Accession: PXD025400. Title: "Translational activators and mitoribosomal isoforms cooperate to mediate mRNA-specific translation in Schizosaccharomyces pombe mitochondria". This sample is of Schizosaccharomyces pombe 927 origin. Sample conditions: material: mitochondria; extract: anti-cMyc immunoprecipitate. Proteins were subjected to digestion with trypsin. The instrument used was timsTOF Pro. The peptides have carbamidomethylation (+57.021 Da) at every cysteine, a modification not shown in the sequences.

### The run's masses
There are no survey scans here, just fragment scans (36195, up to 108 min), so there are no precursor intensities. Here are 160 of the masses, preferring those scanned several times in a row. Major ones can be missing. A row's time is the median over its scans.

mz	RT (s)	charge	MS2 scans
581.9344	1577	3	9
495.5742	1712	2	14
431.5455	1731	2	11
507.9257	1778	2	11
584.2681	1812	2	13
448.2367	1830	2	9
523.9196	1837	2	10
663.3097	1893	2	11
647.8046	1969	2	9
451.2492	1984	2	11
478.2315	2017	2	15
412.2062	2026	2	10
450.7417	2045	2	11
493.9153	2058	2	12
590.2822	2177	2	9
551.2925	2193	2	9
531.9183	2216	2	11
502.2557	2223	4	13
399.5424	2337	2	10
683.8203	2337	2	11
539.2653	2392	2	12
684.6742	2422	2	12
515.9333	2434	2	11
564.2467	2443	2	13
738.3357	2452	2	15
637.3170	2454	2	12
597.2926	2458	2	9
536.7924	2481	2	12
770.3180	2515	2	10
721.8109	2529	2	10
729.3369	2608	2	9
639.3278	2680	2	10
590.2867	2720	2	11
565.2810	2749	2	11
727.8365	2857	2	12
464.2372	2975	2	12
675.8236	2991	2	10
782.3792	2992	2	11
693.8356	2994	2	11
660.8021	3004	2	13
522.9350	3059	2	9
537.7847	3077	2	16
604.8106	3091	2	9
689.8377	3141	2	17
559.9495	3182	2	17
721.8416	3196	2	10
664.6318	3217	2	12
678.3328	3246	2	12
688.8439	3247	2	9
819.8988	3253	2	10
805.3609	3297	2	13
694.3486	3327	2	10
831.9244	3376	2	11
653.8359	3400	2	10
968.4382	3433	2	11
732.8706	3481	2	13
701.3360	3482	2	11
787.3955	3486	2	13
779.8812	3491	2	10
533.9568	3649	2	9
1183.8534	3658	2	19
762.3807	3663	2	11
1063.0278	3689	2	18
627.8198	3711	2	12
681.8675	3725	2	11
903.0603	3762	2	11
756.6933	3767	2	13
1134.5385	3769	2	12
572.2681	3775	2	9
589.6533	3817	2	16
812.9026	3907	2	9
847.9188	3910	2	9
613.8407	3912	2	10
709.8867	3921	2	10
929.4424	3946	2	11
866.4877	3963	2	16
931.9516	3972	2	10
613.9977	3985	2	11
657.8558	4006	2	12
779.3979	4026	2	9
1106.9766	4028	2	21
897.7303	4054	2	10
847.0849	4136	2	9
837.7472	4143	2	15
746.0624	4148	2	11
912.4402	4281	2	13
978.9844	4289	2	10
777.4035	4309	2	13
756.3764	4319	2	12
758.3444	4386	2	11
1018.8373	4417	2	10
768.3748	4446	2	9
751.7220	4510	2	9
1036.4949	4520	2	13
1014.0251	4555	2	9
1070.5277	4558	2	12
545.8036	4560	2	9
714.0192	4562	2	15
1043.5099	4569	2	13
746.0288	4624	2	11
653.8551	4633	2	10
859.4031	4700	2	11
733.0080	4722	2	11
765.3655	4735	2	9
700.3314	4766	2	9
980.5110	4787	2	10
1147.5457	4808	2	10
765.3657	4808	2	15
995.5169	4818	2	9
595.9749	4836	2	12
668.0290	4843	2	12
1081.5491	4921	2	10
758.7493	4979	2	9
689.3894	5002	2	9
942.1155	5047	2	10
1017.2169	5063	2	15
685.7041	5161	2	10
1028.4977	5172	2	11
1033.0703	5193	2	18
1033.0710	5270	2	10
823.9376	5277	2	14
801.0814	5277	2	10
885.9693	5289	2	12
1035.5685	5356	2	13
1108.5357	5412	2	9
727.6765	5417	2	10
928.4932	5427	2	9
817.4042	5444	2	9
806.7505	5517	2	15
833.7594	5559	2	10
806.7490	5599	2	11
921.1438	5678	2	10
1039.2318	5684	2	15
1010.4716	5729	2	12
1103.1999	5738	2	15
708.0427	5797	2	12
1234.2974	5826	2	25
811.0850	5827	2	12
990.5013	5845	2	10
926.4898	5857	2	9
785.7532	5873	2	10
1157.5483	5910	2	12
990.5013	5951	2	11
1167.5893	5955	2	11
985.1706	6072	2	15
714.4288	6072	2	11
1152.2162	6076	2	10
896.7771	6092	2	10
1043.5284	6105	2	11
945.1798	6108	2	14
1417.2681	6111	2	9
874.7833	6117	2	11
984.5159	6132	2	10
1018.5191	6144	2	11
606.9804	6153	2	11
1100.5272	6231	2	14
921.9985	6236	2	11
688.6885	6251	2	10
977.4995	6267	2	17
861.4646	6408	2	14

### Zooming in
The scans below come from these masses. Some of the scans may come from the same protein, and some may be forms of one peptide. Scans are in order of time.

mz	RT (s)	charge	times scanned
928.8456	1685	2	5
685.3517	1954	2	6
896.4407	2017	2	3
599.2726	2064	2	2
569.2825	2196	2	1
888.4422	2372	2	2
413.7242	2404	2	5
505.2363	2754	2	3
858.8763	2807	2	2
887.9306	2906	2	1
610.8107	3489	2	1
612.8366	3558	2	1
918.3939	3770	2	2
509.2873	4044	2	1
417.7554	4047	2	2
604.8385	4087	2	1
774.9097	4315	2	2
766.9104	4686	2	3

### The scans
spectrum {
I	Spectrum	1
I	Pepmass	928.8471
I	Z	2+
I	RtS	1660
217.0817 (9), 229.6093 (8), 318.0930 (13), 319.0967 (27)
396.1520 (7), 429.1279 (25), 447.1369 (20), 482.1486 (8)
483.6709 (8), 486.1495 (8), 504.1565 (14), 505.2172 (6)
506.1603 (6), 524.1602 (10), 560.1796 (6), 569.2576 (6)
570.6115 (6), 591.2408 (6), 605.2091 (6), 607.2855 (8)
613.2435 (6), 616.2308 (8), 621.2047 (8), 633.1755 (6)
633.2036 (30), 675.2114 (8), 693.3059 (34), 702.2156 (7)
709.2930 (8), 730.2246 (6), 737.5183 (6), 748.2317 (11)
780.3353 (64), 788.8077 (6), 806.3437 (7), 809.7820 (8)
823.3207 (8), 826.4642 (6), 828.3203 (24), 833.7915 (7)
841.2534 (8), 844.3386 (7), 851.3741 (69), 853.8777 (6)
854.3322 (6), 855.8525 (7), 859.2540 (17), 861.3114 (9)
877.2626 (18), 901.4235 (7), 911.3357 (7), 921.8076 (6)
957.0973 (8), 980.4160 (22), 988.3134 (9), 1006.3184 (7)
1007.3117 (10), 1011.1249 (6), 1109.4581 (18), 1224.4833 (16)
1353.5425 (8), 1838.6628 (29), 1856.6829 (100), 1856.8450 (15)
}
Call: SDDEGEDEEASSTNEDK
Confidence in the match: 99%
Protein: Sphingosine N-acyltransferase lag1 (lag1, P78970)
Fragment annotation: y6 = 693.3059 | y7 = 780.3353 | y8 = 851.3741 | y9 = 980.4160 | y10 = 1109.4581 | y11 = 1224.4833 | y12 = 1353.5425 | b3 = 318.0930 | b4 = 447.1369 | b5 = 504.1565 | b6 = 633.2036 | b7 = 748.2317 | b8 = 877.2626 | b9 = 1006.3184 | b4-H2O = 429.1279 | b5-H2O = 486.1495 | b7-H2O = 730.2246 | b8-H2O = 859.2540 | b9-H2O = 988.3134 | a6 = 605.2091 | p = 1856.6829

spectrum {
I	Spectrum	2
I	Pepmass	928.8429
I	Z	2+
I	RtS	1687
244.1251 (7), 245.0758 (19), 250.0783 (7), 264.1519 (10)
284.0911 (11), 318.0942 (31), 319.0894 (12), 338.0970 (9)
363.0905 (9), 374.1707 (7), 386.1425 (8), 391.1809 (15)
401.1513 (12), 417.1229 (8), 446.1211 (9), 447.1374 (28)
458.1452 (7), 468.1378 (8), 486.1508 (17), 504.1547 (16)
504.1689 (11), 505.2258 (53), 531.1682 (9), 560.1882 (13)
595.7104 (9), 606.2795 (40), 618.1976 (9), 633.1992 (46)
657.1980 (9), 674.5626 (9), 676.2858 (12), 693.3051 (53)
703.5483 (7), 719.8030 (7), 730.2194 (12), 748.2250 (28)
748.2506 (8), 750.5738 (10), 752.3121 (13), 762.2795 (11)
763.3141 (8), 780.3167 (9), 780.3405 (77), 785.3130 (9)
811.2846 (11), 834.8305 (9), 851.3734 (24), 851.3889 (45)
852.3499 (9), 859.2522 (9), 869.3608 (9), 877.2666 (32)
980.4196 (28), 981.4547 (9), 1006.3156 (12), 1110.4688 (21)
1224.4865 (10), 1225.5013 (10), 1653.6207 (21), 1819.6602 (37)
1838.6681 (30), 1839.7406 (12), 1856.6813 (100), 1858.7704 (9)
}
Same precursor as scan 1 and at about the same time. Recurring here: that scan's b7, b8, b9, y6, y7, y8, y9 and y11.
Call: SDDEGEDEEASSTNEDK
Confidence in the match: 99%
Protein: Sphingosine N-acyltransferase lag1 (lag1, P78970)
Fragment annotation: y3 = 391.1809 | y4 = 505.2258 | y5 = 606.2795 | y6 = 693.3051 | y7 = 780.3405 | y8 = 851.3734 | y9 = 980.4196 | y11 = 1224.4865 | b3 = 318.0942 | b4 = 447.1374 | b5 = 504.1547 | b6 = 633.1992 | b7 = 748.2250 | b8 = 877.2666 | b9 = 1006.3156 | y2-H2O = 244.1251 | y6-NH3 = 676.2858 | y7-NH3 = 763.3141 | b5-H2O = 486.1508 | b7-H2O = 730.2194 | b8-H2O = 859.2522 | p = 1856.6813 | DE internal = 245.0758 | DDEG internal = 417.1229

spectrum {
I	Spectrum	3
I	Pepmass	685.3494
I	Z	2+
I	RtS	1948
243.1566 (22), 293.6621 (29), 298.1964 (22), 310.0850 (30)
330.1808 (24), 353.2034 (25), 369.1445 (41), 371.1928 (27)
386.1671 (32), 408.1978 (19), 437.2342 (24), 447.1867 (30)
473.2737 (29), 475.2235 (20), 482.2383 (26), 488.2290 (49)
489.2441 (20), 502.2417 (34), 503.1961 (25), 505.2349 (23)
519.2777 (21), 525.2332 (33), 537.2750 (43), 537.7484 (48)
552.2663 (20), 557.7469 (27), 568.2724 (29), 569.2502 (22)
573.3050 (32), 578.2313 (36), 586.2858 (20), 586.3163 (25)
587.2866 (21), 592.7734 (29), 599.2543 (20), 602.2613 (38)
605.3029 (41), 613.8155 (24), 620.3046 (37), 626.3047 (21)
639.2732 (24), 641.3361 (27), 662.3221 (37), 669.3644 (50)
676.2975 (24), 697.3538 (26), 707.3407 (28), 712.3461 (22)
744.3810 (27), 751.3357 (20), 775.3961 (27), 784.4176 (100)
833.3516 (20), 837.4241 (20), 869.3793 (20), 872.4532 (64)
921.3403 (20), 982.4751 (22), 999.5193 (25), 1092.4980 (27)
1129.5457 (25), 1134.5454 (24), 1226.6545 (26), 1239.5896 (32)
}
Call: IQEQSPAKPTSSP
Confidence in the match: 90%
Protein: Mitochondrial import inner membrane translocase subunit tim16 (pam16, Q9C1W5)
Fragment annotation: y5 = 488.2290 | y8 = 784.4176 | y10 = 999.5193 | b3 = 371.1928 | b5 = 586.2858 | y7-H2O = 669.3644 | y10-NH3 = 982.4751 | y12-NH3 = 1239.5896 | y12-NH3²⁺ = 620.3046 | b5-H2O = 568.2724 | b5-NH3 = 569.2502 | QEQ internal = 386.1671

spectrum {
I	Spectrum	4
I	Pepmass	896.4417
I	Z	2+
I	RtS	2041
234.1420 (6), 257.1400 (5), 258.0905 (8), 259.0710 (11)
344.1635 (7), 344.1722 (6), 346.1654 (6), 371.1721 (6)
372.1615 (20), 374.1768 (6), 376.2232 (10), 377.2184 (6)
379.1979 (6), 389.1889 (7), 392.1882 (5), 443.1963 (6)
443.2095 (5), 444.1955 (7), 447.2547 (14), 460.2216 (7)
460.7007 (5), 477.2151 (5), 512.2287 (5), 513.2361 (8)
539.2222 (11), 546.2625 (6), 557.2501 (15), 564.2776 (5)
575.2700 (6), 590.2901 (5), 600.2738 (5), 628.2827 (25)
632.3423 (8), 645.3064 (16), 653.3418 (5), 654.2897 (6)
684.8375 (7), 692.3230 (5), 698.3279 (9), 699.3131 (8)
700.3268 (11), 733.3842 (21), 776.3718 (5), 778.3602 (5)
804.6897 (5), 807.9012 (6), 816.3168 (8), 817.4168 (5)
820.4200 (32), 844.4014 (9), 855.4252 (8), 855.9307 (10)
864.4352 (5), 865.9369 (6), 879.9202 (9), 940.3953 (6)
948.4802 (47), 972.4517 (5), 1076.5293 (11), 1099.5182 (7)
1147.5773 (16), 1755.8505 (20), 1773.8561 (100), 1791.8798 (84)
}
Call: QM(+15.99)IANAAQQSTGQAAASK
Confidence in the match: 99%
Protein: Mitochondrial import inner membrane translocase subunit tim16 (pam16, Q9C1W5)
Fragment annotation: y2 = 234.1420 | y4 = 376.2232 | y5 = 447.2547 | y7 = 632.3423 | y8 = 733.3842 | y9 = 820.4200 | y10 = 948.4802 | y11 = 1076.5293 | y12 = 1147.5773 | b3 = 389.1889 | b4 = 460.2216 | b6 = 645.3064 | b8 = 844.4014 | b9 = 972.4517 | b2-H2O = 258.0905 | b2-NH3 = 259.0710 | b3-H2O = 371.1721 | b3-NH3 = 372.1615 | b4-NH3 = 443.1963 | b6-NH3 = 628.2827 | b7-H2O = 698.3279 | b7-NH3 = 699.3131 | p-CH4SO²⁺ = 864.4352 | p = 1791.8798

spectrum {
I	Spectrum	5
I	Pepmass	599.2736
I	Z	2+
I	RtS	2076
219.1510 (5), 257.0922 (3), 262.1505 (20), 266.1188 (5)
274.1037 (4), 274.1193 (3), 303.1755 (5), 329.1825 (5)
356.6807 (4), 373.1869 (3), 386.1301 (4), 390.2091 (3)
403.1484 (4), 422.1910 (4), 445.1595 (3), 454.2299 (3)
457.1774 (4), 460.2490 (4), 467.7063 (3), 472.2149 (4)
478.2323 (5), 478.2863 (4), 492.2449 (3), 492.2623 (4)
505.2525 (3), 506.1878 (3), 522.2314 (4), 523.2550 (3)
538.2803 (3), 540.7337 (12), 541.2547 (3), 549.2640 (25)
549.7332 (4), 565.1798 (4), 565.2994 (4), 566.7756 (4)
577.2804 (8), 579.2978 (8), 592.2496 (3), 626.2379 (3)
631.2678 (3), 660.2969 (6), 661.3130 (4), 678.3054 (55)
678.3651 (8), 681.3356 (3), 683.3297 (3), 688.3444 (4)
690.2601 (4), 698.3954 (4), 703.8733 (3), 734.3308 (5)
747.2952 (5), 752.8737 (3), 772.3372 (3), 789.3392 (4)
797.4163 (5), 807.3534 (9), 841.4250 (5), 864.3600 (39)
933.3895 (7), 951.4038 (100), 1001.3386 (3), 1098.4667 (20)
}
Call: VFSGEEATDSR
Confidence in the match: 99%
Protein: Sphingosine N-acyltransferase lag1 (lag1, P78970)
Fragment annotation: y2 = 262.1505 | y4 = 478.2323 | y5 = 549.2640 | y6 = 678.3054 | y7 = 807.3534 | y8 = 864.3600 | y9 = 951.4038 | y10 = 1098.4667 | y10²⁺ = 549.7332 | y6-H2O = 660.2969 | y7-H2O = 789.3392 | y9-H2O = 933.3895 | y10-H2O²⁺ = 540.7337 | b4-H2O = 373.1869 | b6-H2O = 631.2678 | a2 = 219.1510 | SGE internal = 274.1037 | SGEE internal = 403.1484

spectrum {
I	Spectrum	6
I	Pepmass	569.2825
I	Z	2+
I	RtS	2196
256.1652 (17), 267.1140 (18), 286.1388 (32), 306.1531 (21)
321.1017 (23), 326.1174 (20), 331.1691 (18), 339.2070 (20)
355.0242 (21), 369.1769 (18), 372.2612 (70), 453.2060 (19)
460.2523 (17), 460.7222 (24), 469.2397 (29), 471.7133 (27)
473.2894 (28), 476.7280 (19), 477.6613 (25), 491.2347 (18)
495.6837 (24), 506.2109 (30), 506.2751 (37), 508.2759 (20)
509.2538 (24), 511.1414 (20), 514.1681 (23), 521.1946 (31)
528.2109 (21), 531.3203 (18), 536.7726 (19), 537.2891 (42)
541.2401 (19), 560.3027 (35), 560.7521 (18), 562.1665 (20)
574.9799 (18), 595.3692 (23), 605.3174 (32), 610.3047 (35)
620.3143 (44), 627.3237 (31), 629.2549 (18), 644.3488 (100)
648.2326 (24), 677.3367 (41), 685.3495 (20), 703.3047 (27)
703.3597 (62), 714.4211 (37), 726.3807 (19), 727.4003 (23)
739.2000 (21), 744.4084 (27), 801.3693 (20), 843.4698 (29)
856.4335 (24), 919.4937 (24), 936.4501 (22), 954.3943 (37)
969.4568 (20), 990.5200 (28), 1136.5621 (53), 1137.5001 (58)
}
Call: M(+15.99)FEINDPKK
Confidence in the match: 90%
Protein: Mitochondrial import inner membrane translocase subunit tim16 (pam16, Q9C1W5)
Fragment annotation: y3 = 372.2612 | y6 = 714.4211 | y7 = 843.4698 | y8 = 990.5200 | a2 = 267.1140 | p-CH4SO²⁺ = 537.2891

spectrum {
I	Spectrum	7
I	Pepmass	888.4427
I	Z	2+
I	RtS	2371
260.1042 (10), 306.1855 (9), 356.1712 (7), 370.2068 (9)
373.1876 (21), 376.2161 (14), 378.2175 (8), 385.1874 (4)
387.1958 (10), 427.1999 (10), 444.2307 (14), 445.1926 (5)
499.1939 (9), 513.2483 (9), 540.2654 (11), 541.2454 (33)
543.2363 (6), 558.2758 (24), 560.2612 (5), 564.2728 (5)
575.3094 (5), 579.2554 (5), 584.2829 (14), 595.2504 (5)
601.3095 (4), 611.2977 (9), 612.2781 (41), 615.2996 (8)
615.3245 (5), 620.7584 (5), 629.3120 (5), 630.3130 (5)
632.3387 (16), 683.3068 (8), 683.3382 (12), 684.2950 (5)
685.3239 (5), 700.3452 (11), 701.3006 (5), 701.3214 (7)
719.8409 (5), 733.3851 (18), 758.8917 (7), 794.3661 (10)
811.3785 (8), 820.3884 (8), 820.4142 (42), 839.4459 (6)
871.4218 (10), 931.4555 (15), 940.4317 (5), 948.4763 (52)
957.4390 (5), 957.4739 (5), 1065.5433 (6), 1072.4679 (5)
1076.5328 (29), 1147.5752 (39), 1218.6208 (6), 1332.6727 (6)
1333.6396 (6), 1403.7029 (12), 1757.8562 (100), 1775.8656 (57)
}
Compared with scan 4, the neutral mass is about 16.00 Da lighter. Recurring here: that scan's y4, y7, y8, y9, y10, y11 and y12. Shifted by that mass: scan 4's b3 to 373.1876, b4 to 444.2307, b6 to 629.3120.
Call: QMIANAAQQSTGQAAASK
Confidence in the match: 99%
Protein: Mitochondrial import inner membrane translocase subunit tim16 (pam16, Q9C1W5)
Fragment annotation: y4 = 376.2161 | y6 = 575.3094 | y7 = 632.3387 | y8 = 733.3851 | y9 = 820.4142 | y10 = 948.4763 | y11 = 1076.5328 | y12 = 1147.5752 | y13 = 1218.6208 | y14 = 1332.6727 | y15 = 1403.7029 | y16²⁺ = 758.8917 | b2 = 260.1042 | b3 = 373.1876 | b4 = 444.2307 | b5 = 558.2758 | b6 = 629.3120 | b7 = 700.3452 | y7-NH3 = 615.2996 | y10-NH3 = 931.4555 | b4-NH3 = 427.1999 | b5-H2O = 540.2654 | b5-NH3 = 541.2454 | b6-H2O = 611.2977 | b6-NH3 = 612.2781 | b7-NH3 = 683.3068 | b8-NH3 = 811.3785 | p = 1775.8656 | IANA internal = 370.2068

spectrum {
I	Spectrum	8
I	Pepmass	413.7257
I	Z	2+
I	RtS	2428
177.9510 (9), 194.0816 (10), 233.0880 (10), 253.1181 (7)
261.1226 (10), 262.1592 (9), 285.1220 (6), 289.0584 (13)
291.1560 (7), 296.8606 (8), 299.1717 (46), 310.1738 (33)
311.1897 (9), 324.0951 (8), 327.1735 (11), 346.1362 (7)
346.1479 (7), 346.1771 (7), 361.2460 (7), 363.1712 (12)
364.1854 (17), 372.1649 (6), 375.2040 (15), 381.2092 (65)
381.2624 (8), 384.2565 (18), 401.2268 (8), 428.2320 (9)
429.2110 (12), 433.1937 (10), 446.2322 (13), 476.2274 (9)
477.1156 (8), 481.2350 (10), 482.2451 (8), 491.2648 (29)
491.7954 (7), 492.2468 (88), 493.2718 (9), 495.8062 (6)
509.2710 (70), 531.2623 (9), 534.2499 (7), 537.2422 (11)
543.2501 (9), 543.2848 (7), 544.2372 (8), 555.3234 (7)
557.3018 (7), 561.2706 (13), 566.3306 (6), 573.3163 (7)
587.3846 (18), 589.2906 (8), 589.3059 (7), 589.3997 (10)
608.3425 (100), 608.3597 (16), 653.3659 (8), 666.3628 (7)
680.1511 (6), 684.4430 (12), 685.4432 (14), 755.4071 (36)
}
Call: AFVQAYK
Confidence in the match: 99%
Protein: Mitochondrial import inner membrane translocase subunit tim16 (pam16, Q9C1W5)
Fragment annotation: y2 = 310.1738 | y3 = 381.2092 | y4 = 509.2710 | y5 = 608.3425 | y6 = 755.4071 | b4 = 446.2322 | y3-NH3 = 364.1854 | y4-NH3 = 492.2468 | b4-H2O = 428.2320 | b4-NH3 = 429.2110 | VQA internal = 299.1717 | FVQ internal = 375.2040

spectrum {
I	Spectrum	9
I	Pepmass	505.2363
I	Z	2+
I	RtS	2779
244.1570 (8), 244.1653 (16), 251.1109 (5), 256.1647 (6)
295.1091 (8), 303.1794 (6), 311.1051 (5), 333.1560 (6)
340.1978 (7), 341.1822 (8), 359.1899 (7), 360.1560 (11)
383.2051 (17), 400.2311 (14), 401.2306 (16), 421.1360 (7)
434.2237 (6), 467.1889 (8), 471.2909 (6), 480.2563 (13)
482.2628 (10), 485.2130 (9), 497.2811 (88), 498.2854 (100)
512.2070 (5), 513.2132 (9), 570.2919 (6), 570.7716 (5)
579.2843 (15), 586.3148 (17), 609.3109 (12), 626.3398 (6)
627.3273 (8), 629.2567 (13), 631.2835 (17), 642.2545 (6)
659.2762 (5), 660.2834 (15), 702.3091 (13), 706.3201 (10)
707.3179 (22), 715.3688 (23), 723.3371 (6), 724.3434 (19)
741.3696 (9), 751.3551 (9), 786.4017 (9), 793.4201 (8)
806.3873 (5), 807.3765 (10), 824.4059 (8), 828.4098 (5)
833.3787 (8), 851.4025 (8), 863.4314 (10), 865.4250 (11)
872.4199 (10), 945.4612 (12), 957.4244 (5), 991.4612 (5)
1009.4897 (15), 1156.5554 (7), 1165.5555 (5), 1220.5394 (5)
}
Call: M(+15.99)FEINDPK
Confidence in the match: 90%
Protein: Mitochondrial import inner membrane translocase subunit tim16 (pam16, Q9C1W5)
Fragment annotation: y2 = 244.1653 | y3 = 359.1899 | y5 = 586.3148 | b2 = 295.1091 | y3-H2O = 341.1822 | b3-CH4SO = 360.1560 | b6-CH4SO = 702.3091

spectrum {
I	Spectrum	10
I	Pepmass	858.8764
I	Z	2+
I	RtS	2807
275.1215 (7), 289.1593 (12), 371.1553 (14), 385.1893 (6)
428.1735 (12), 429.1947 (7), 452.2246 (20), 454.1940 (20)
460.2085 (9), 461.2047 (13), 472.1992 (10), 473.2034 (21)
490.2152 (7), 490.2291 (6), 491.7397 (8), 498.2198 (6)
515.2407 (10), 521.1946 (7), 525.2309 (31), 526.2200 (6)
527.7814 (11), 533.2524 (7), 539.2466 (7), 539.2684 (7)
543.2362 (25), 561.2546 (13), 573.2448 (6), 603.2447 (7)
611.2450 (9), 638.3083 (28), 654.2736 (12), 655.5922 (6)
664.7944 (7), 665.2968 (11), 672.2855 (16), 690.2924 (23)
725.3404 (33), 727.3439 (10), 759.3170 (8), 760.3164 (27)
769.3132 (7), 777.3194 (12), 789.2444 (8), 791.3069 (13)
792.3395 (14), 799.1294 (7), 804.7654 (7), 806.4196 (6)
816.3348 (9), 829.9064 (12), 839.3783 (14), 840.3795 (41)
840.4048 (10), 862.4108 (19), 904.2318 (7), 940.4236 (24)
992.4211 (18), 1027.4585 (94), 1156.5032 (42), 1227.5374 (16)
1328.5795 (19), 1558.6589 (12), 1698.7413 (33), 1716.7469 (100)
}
Call: TGETTAESTNSWYNR
Confidence in the match: 99%
Protein: Protein transport protein sft2 (sft2, Q9P6K1)
Fragment annotation: y2 = 289.1593 | y3 = 452.2246 | y4 = 638.3083 | y5 = 725.3404 | y6 = 839.3783 | y7 = 940.4236 | y8 = 1027.4585 | y9 = 1156.5032 | y10 = 1227.5374 | y11 = 1328.5795 | y11²⁺ = 664.7944 | y13 = 1558.6589 | b5 = 490.2152 | b6 = 561.2546 | b7 = 690.2924 | b8 = 777.3194 | b10 = 992.4211 | b4-H2O = 371.1553 | b5-H2O = 472.1992 | b6-H2O = 543.2362 | b7-H2O = 672.2855 | b8-H2O = 759.3170 | a6 = 533.2524 | p = 1716.7469 | y11²⁺+i = 665.2968

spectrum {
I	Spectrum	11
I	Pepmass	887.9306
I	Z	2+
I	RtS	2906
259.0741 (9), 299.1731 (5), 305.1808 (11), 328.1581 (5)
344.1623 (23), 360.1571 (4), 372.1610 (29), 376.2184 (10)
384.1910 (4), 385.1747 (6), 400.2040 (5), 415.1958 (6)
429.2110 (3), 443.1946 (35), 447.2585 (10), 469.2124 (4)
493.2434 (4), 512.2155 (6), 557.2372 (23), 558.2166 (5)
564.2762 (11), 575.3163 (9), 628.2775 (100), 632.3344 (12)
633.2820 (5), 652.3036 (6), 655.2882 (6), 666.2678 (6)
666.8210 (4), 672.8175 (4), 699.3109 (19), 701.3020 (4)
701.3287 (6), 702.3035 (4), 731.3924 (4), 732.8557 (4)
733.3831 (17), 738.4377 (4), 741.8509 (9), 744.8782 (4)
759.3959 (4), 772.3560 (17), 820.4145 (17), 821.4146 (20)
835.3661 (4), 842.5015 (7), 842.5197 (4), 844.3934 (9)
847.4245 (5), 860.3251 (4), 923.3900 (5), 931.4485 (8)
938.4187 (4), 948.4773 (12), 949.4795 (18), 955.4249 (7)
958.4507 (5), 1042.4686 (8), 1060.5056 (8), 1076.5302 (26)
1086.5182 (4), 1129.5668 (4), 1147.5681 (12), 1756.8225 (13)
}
Against scan 4, this peptide measures about 17.02 Da lighter. The peaks in common include scan 4's y4, y5, y7, y8, y9, y10, y11 and y12. Shifted by that mass: scan 4's b3 to 372.1610, b4 to 443.1946, b6 to 628.2775, b9 to 955.4249.
Call: (-17.03)-QM(+15.99)IANAAQQSTGQAAASK
Confidence in the match: 99%
Protein: Mitochondrial import inner membrane translocase subunit tim16 (pam16, Q9C1W5)
Fragment annotation: y3 = 305.1808 | y4 = 376.2184 | y5 = 447.2585 | y6 = 575.3163 | y7 = 632.3344 | y8 = 733.3831 | y9 = 820.4145 | y10 = 948.4773 | y11 = 1076.5302 | y12 = 1147.5681 | y14²⁺ = 666.8210 | b2 = 259.0741 | b3 = 372.1610 | b4 = 443.1946 | b5 = 557.2372 | b6 = 628.2775 | b7 = 699.3109 | b9 = 955.4249 | b10 = 1042.4686 | y10-NH3 = 931.4485 | y12-H2O = 1129.5668 | b5-CH4SO = 493.2434 | b6-CH4SO = 564.2762 | a3 = 344.1623 | IAN internal = 299.1731 | AQQ internal = 328.1581 | AQQS internal = 415.1958

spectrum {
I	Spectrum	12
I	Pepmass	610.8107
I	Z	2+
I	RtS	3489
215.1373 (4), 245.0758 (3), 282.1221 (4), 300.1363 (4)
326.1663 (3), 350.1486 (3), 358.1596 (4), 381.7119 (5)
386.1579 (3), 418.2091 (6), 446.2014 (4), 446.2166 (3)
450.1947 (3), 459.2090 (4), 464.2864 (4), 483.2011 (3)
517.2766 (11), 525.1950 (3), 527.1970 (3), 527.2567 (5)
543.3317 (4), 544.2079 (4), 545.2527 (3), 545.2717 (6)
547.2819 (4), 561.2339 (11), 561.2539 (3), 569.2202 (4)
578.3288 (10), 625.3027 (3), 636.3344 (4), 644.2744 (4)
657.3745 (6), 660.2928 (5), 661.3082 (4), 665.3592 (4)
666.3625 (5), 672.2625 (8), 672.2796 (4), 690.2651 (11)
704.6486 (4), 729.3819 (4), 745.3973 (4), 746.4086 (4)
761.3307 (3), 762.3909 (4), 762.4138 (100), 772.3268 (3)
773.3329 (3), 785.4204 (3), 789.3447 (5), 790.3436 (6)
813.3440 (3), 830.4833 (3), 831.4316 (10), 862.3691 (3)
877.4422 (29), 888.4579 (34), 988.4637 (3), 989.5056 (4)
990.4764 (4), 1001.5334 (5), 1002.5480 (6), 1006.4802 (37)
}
Call: TLEDPSNFVAK
Confidence in the match: 99%
Protein: Sphingosine N-acyltransferase lag1 (lag1, P78970)
Fragment annotation: y4 = 464.2864 | y5 = 578.3288 | y6 = 665.3592 | y7 = 762.4138 | y7²⁺ = 381.7119 | y8 = 877.4422 | y9 = 1006.4802 | b2 = 215.1373 | b4 = 459.2090 | y7-NH3 = 745.3973 | y9-H2O = 988.4637 | b3-H2O = 326.1663 | ED internal = 245.0758 | LED internal = 358.1596 | PSNF internal = 446.2014 | PSNFV internal = 545.2717

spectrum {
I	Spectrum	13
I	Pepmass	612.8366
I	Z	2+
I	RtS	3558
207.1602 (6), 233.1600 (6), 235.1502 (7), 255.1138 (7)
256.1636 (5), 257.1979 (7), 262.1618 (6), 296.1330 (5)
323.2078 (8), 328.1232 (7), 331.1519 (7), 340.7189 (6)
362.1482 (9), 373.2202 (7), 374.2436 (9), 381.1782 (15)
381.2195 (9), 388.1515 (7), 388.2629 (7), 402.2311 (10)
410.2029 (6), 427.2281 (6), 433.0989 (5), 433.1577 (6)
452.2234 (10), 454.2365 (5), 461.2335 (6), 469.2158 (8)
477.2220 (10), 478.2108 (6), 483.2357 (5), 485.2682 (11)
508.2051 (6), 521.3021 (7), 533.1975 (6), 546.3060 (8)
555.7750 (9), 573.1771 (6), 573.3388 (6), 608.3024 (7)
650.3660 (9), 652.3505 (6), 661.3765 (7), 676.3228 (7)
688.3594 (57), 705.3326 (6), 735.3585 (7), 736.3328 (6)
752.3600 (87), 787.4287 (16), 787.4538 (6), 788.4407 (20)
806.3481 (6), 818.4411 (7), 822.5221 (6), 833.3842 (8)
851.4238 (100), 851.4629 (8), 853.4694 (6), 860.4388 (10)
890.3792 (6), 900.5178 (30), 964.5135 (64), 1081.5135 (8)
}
Call: FIIVGSQVM(+15.99)SK
Confidence in the match: 99%
Protein: Mitochondrial import inner membrane translocase subunit tim16 (pam16, Q9C1W5)
Fragment annotation: y3 = 381.1782 | y5 = 608.3024 | y7 = 752.3600 | y8 = 851.4238 | y9 = 964.5135 | b3 = 374.2436 | y7-CH4SO = 688.3594 | y8-CH4SO = 787.4287 | y9-CH4SO = 900.5178

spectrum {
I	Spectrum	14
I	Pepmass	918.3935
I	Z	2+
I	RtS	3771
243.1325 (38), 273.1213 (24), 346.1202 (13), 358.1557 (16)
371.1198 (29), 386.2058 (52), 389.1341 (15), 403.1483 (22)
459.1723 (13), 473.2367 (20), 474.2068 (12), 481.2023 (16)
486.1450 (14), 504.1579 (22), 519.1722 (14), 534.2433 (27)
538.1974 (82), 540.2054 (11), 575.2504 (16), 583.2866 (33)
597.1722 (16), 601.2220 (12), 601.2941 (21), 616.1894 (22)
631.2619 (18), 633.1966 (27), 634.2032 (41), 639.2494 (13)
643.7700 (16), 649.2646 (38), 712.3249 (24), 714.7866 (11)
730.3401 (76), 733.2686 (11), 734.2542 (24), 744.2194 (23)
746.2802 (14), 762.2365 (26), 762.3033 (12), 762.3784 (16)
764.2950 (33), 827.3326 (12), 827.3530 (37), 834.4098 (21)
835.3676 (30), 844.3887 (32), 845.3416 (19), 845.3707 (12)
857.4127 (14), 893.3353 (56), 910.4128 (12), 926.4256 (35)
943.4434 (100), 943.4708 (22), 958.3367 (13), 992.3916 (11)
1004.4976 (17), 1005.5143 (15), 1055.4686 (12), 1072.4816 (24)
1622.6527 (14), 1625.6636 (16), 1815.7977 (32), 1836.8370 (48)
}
Call: SGQLSQENVEDDGTDEL
Confidence in the match: 99%
Protein: Peptidyl-prolyl cis-trans isomerase B (cyp4, O94273)
Fragment annotation: y5 = 534.2433 | y6 = 649.2646 | y7 = 764.2950 | y8 = 893.3353 | y9 = 992.3916 | b3 = 273.1213 | b4 = 386.2058 | b5 = 473.2367 | b6 = 601.2941 | b7 = 730.3401 | b8 = 844.3887 | b9 = 943.4434 | b10 = 1072.4816 | y2-H2O = 243.1325 | y3-H2O = 358.1557 | y6-H2O = 631.2619 | y7-H2O = 746.2802 | b6-H2O = 583.2866 | b7-H2O = 712.3249 | b8-NH3 = 827.3530 | b9-NH3 = 926.4256 | b10-NH3 = 1055.4686 | GTDE internal = 403.1483 | VEDD internal = 459.1723

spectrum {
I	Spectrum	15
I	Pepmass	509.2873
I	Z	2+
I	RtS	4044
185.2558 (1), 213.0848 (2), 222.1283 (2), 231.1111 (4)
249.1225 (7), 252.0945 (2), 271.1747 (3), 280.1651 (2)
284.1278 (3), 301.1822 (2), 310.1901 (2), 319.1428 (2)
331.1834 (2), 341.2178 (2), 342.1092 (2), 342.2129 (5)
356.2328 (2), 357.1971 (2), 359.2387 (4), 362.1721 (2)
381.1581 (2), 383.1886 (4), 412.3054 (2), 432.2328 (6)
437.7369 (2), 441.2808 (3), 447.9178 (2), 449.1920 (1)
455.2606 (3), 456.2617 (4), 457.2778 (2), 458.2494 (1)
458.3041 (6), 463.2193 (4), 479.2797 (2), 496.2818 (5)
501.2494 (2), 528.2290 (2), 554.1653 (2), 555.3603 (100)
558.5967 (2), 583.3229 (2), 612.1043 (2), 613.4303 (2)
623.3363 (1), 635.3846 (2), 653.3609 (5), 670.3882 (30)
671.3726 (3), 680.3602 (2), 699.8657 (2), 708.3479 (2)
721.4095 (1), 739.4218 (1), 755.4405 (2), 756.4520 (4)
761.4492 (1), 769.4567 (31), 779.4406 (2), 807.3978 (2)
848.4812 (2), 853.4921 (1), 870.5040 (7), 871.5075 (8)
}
Call: FTVDPVALR
Confidence in the match: 99%
Protein: Ribonucleoside-diphosphate reductase large chain (cdc22, P36602)
Fragment annotation: y3 = 359.2387 | y4 = 458.3041 | y5 = 555.3603 | y6 = 670.3882 | y7 = 769.4567 | y8 = 870.5040 | b2 = 249.1225 | b4 = 463.2193 | y2-NH3 = 271.1747 | y3-NH3 = 342.2129 | y4-NH3 = 441.2808 | y6-NH3 = 653.3609 | b2-H2O = 231.1111 | DP internal = 213.0848

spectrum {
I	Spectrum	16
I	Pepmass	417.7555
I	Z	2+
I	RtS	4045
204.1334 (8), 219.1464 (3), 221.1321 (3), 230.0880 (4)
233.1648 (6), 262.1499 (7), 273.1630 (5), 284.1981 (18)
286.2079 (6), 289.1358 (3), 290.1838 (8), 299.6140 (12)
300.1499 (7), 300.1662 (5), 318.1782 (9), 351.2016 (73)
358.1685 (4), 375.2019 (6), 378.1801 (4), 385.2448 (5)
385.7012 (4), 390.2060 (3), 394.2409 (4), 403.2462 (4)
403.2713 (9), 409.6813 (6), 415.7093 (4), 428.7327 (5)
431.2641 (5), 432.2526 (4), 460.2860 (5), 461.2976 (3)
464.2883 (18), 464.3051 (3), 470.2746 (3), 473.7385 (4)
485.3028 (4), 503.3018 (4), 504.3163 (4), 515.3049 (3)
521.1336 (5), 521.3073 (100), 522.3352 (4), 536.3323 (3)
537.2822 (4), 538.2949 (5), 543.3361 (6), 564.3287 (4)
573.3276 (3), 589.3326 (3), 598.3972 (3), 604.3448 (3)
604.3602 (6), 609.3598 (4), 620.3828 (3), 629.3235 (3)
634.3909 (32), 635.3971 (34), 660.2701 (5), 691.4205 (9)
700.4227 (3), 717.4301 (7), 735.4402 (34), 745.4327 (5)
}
Call: VTIGLFGK
Confidence in the match: 99%
Protein: Peptidyl-prolyl cis-trans isomerase B (cyp4, O94273)
Fragment annotation: y2 = 204.1334 | y3 = 351.2016 | y4 = 464.2883 | y5 = 521.3073 | y6 = 634.3909 | y7 = 735.4402 | y7-H2O = 717.4301 | a3 = 286.2079 | IGL internal = 284.1981 | GLF internal = 318.1782 | GLFG internal = 375.2019 | TIGL internal = 385.2448 | IGLF internal = 431.2641

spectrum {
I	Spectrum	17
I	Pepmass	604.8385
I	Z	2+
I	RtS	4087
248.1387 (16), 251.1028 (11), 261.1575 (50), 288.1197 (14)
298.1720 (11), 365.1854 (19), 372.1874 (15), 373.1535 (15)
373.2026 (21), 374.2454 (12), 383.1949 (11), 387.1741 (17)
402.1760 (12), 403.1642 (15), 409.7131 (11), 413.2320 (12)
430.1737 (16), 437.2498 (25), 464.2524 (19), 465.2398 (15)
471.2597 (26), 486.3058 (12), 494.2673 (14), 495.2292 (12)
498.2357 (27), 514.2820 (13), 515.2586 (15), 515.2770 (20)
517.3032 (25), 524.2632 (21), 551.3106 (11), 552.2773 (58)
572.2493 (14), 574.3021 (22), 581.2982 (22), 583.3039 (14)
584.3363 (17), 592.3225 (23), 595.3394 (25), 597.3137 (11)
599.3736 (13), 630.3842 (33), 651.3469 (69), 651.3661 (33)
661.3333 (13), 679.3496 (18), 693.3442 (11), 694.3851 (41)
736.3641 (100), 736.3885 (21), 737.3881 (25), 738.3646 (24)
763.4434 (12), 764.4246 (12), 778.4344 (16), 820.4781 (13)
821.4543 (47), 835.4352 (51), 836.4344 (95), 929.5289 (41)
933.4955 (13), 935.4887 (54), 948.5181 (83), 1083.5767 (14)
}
Compared with scan 13, this peptide measures about 16.00 Da lighter. Recurring here: scan 13's b3. Shifted by that mass: scan 13's y3 to 365.1854, y7 to 736.3641, y8 to 835.4352, y9 to 948.5181.
Call: FIIVGSQVMSK
Confidence in the match: 99%
Protein: Mitochondrial import inner membrane translocase subunit tim16 (pam16, Q9C1W5)
Fragment annotation: y3 = 365.1854 | y4 = 464.2524 | y5 = 592.3225 | y6 = 679.3496 | y7 = 736.3641 | y8 = 835.4352 | y9 = 948.5181 | b2 = 261.1575 | b3 = 374.2454 | y5-H2O = 574.3021 | y6-H2O = 661.3333 | y8-NH3²⁺ = 409.7131 | VGSQ internal = 372.1874
Looks chimeric with: QFNGLVDVYR, charge 2, m/z 605.81; its peaks: y3 = 437.2498 | y4 = 552.2773 | y5 = 651.3469 | y7 = 821.4543 | y8 = 935.4887

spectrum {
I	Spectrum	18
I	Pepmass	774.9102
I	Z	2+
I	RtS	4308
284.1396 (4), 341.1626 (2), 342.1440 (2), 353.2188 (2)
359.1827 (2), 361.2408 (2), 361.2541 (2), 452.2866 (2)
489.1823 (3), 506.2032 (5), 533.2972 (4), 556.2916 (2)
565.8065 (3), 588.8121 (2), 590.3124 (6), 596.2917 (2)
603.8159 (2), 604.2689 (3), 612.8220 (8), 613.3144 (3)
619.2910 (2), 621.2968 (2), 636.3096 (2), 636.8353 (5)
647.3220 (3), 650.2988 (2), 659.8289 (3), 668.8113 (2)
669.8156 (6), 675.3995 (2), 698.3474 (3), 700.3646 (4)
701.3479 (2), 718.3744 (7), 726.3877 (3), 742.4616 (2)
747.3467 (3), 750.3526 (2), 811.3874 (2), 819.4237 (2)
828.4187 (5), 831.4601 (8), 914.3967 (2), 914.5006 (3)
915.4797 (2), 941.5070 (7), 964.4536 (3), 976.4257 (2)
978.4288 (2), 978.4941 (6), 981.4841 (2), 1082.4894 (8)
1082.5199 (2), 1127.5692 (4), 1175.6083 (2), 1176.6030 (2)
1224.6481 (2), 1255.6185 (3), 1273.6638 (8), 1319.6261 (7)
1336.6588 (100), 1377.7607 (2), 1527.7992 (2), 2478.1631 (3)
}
Call: VIPNFM(+15.99)IQGGDITK
Confidence in the match: 99%
Protein: Peptidyl-prolyl cis-trans isomerase B (cyp4, O94273)
Fragment annotation: y3 = 361.2408 | y5 = 533.2972 | y6 = 590.3124 | y7 = 718.3744 | y8 = 831.4601 | y9 = 978.4941 | y12 = 1336.6588 | y7-H2O = 700.3646 | y7-NH3 = 701.3479 | y9-CH4SO = 914.5006 | y11-CH4SO = 1175.6083 | y12-NH3 = 1319.6261 | y12-H2O²⁺ = 659.8289 | PNFM(+15.99)I internal = 619.2910 | PNFM(+15.99)IQ internal = 747.3467 | y11-CH4SO+i = 1176.6030

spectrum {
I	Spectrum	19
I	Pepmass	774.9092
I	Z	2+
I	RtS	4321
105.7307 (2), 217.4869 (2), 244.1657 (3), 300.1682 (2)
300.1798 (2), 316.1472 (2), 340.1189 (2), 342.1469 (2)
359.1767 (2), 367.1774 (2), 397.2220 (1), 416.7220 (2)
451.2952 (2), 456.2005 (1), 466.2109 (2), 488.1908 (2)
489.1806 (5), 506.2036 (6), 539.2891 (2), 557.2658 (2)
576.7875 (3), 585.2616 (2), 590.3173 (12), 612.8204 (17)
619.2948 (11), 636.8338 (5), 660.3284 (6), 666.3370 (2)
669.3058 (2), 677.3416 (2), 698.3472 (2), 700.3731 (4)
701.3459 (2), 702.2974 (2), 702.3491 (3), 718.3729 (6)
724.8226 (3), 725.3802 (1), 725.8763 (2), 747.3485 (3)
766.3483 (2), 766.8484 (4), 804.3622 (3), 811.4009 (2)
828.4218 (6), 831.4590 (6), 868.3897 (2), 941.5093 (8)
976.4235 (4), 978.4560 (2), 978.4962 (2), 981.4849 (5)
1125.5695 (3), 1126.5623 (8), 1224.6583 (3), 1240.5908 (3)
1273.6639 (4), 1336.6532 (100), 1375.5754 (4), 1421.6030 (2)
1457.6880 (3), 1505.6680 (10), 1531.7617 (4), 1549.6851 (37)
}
Same precursor as scan 18 and at about the same time. The peaks in common include scan 18's y6, y9 and y12.
Call: VIPNFM(+15.99)IQGGDITK
Confidence in the match: 99%
Protein: Peptidyl-prolyl cis-trans isomerase B (cyp4, O94273)
Fragment annotation: y6 = 590.3173 | y9 = 978.4962 | y10 = 1125.5695 | y12 = 1336.6532 | y13²⁺ = 725.3802 | b6 = 718.3729 | b7 = 831.4590 | y7-H2O = 700.3731 | y12-NH3²⁺ = 660.3284 | b6-NH3 = 701.3459 | b8-H2O = 941.5093 | PNF internal = 359.1767 | PNFM(+15.99)I internal = 619.2948 | y13²⁺+i = 725.8763

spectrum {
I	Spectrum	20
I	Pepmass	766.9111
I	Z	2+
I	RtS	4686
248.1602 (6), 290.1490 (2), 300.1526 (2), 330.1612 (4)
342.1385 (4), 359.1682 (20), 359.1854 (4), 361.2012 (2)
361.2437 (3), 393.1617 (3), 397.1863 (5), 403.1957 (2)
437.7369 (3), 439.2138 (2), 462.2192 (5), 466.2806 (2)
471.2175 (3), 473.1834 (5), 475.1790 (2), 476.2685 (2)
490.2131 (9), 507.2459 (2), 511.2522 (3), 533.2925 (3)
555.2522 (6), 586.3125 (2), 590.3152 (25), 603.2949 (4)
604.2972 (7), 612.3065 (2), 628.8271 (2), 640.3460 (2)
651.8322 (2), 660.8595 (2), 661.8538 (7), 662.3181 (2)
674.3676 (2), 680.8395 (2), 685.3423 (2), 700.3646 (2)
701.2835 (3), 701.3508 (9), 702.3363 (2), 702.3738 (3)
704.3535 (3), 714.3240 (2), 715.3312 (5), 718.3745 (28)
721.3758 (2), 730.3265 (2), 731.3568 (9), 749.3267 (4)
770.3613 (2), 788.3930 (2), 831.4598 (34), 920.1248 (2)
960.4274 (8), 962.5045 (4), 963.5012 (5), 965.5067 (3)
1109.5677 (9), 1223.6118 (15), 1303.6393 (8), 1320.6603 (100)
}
Compared with scan 19, this peptide measures about 16.00 Da lighter. Recurring here: scan 19's y6. Shifted by that mass: that scan's b6 to 702.3738, y9 to 962.5045, y10 to 1109.5677, y12 to 1320.6603.
Call: VIPNFMIQGGDITK
Confidence in the match: 99%
Protein: Peptidyl-prolyl cis-trans isomerase B (cyp4, O94273)
Fragment annotation: y2 = 248.1602 | y3 = 361.2437 | y4 = 476.2685 | y5 = 533.2925 | y6 = 590.3152 | y7 = 718.3745 | y8 = 831.4598 | y9 = 962.5045 | y10 = 1109.5677 | y11 = 1223.6118 | y11²⁺ = 612.3065 | y12 = 1320.6603 | b6 = 702.3738 | y7-H2O = 700.3646 | y7-NH3 = 701.3508 | y11-H2O²⁺ = 603.2949 | y12-NH3 = 1303.6393 | y12-H2O²⁺ = 651.8322 | b6-NH3 = 685.3423 | a6 = 674.3676 | NFM internal = 393.1617 | PNFM internal = 490.2131 | PNFMIQ internal = 731.3568 | y9+i = 963.5012

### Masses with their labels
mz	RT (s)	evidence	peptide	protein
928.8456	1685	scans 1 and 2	SDDEGEDEEASSTNEDK	lag1
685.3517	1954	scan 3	IQEQSPAKPTSSP	pam16
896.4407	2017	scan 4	QM(+15.99)IANAAQQSTGQAAASK	pam16
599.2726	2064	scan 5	VFSGEEATDSR	lag1
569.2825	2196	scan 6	M(+15.99)FEINDPKK	pam16
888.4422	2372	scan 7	QMIANAAQQSTGQAAASK	pam16
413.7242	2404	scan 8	AFVQAYK	pam16
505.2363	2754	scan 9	M(+15.99)FEINDPK	pam16
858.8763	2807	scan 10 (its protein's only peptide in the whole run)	TGETTAESTNSWYNR	sft2 (rests on one peptide)
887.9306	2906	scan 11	(-17.03)-QM(+15.99)IANAAQQSTGQAAASK	pam16
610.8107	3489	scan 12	TLEDPSNFVAK	lag1
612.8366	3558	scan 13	FIIVGSQVM(+15.99)SK	pam16
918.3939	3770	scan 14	SGQLSQENVEDDGTDEL	cyp4
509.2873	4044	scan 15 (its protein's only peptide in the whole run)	FTVDPVALR	cdc22 (rests on one peptide)
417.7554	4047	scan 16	VTIGLFGK	cyp4
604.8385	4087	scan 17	FIIVGSQVMSK	pam16
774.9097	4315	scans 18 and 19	VIPNFM(+15.99)IQGGDITK	cyp4
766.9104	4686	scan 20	VIPNFMIQGGDITK	cyp4

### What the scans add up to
- Scans 1, 2, 5 and 12: 3 peptides of Sphingosine N-acyltransferase lag1 (lag1, P78970). These scans cover residues 43-53 and 363-390 of its 390 residues.
- Scans 3, 4, 6, 7, 8, 9, 11, 13 and 17: 6 peptides of Mitochondrial import inner membrane translocase subunit tim16 (pam16, Q9C1W5). These scans cover residues 10-45, 83-91 and 116-128 of its 128 residues.
- Scans 14, 16, 18, 19 and 20: 3 peptides of Peptidyl-prolyl cis-trans isomerase B (cyp4, O94273). These scans cover residues 43-50, 79-92 and 185-201 of its 201 residues.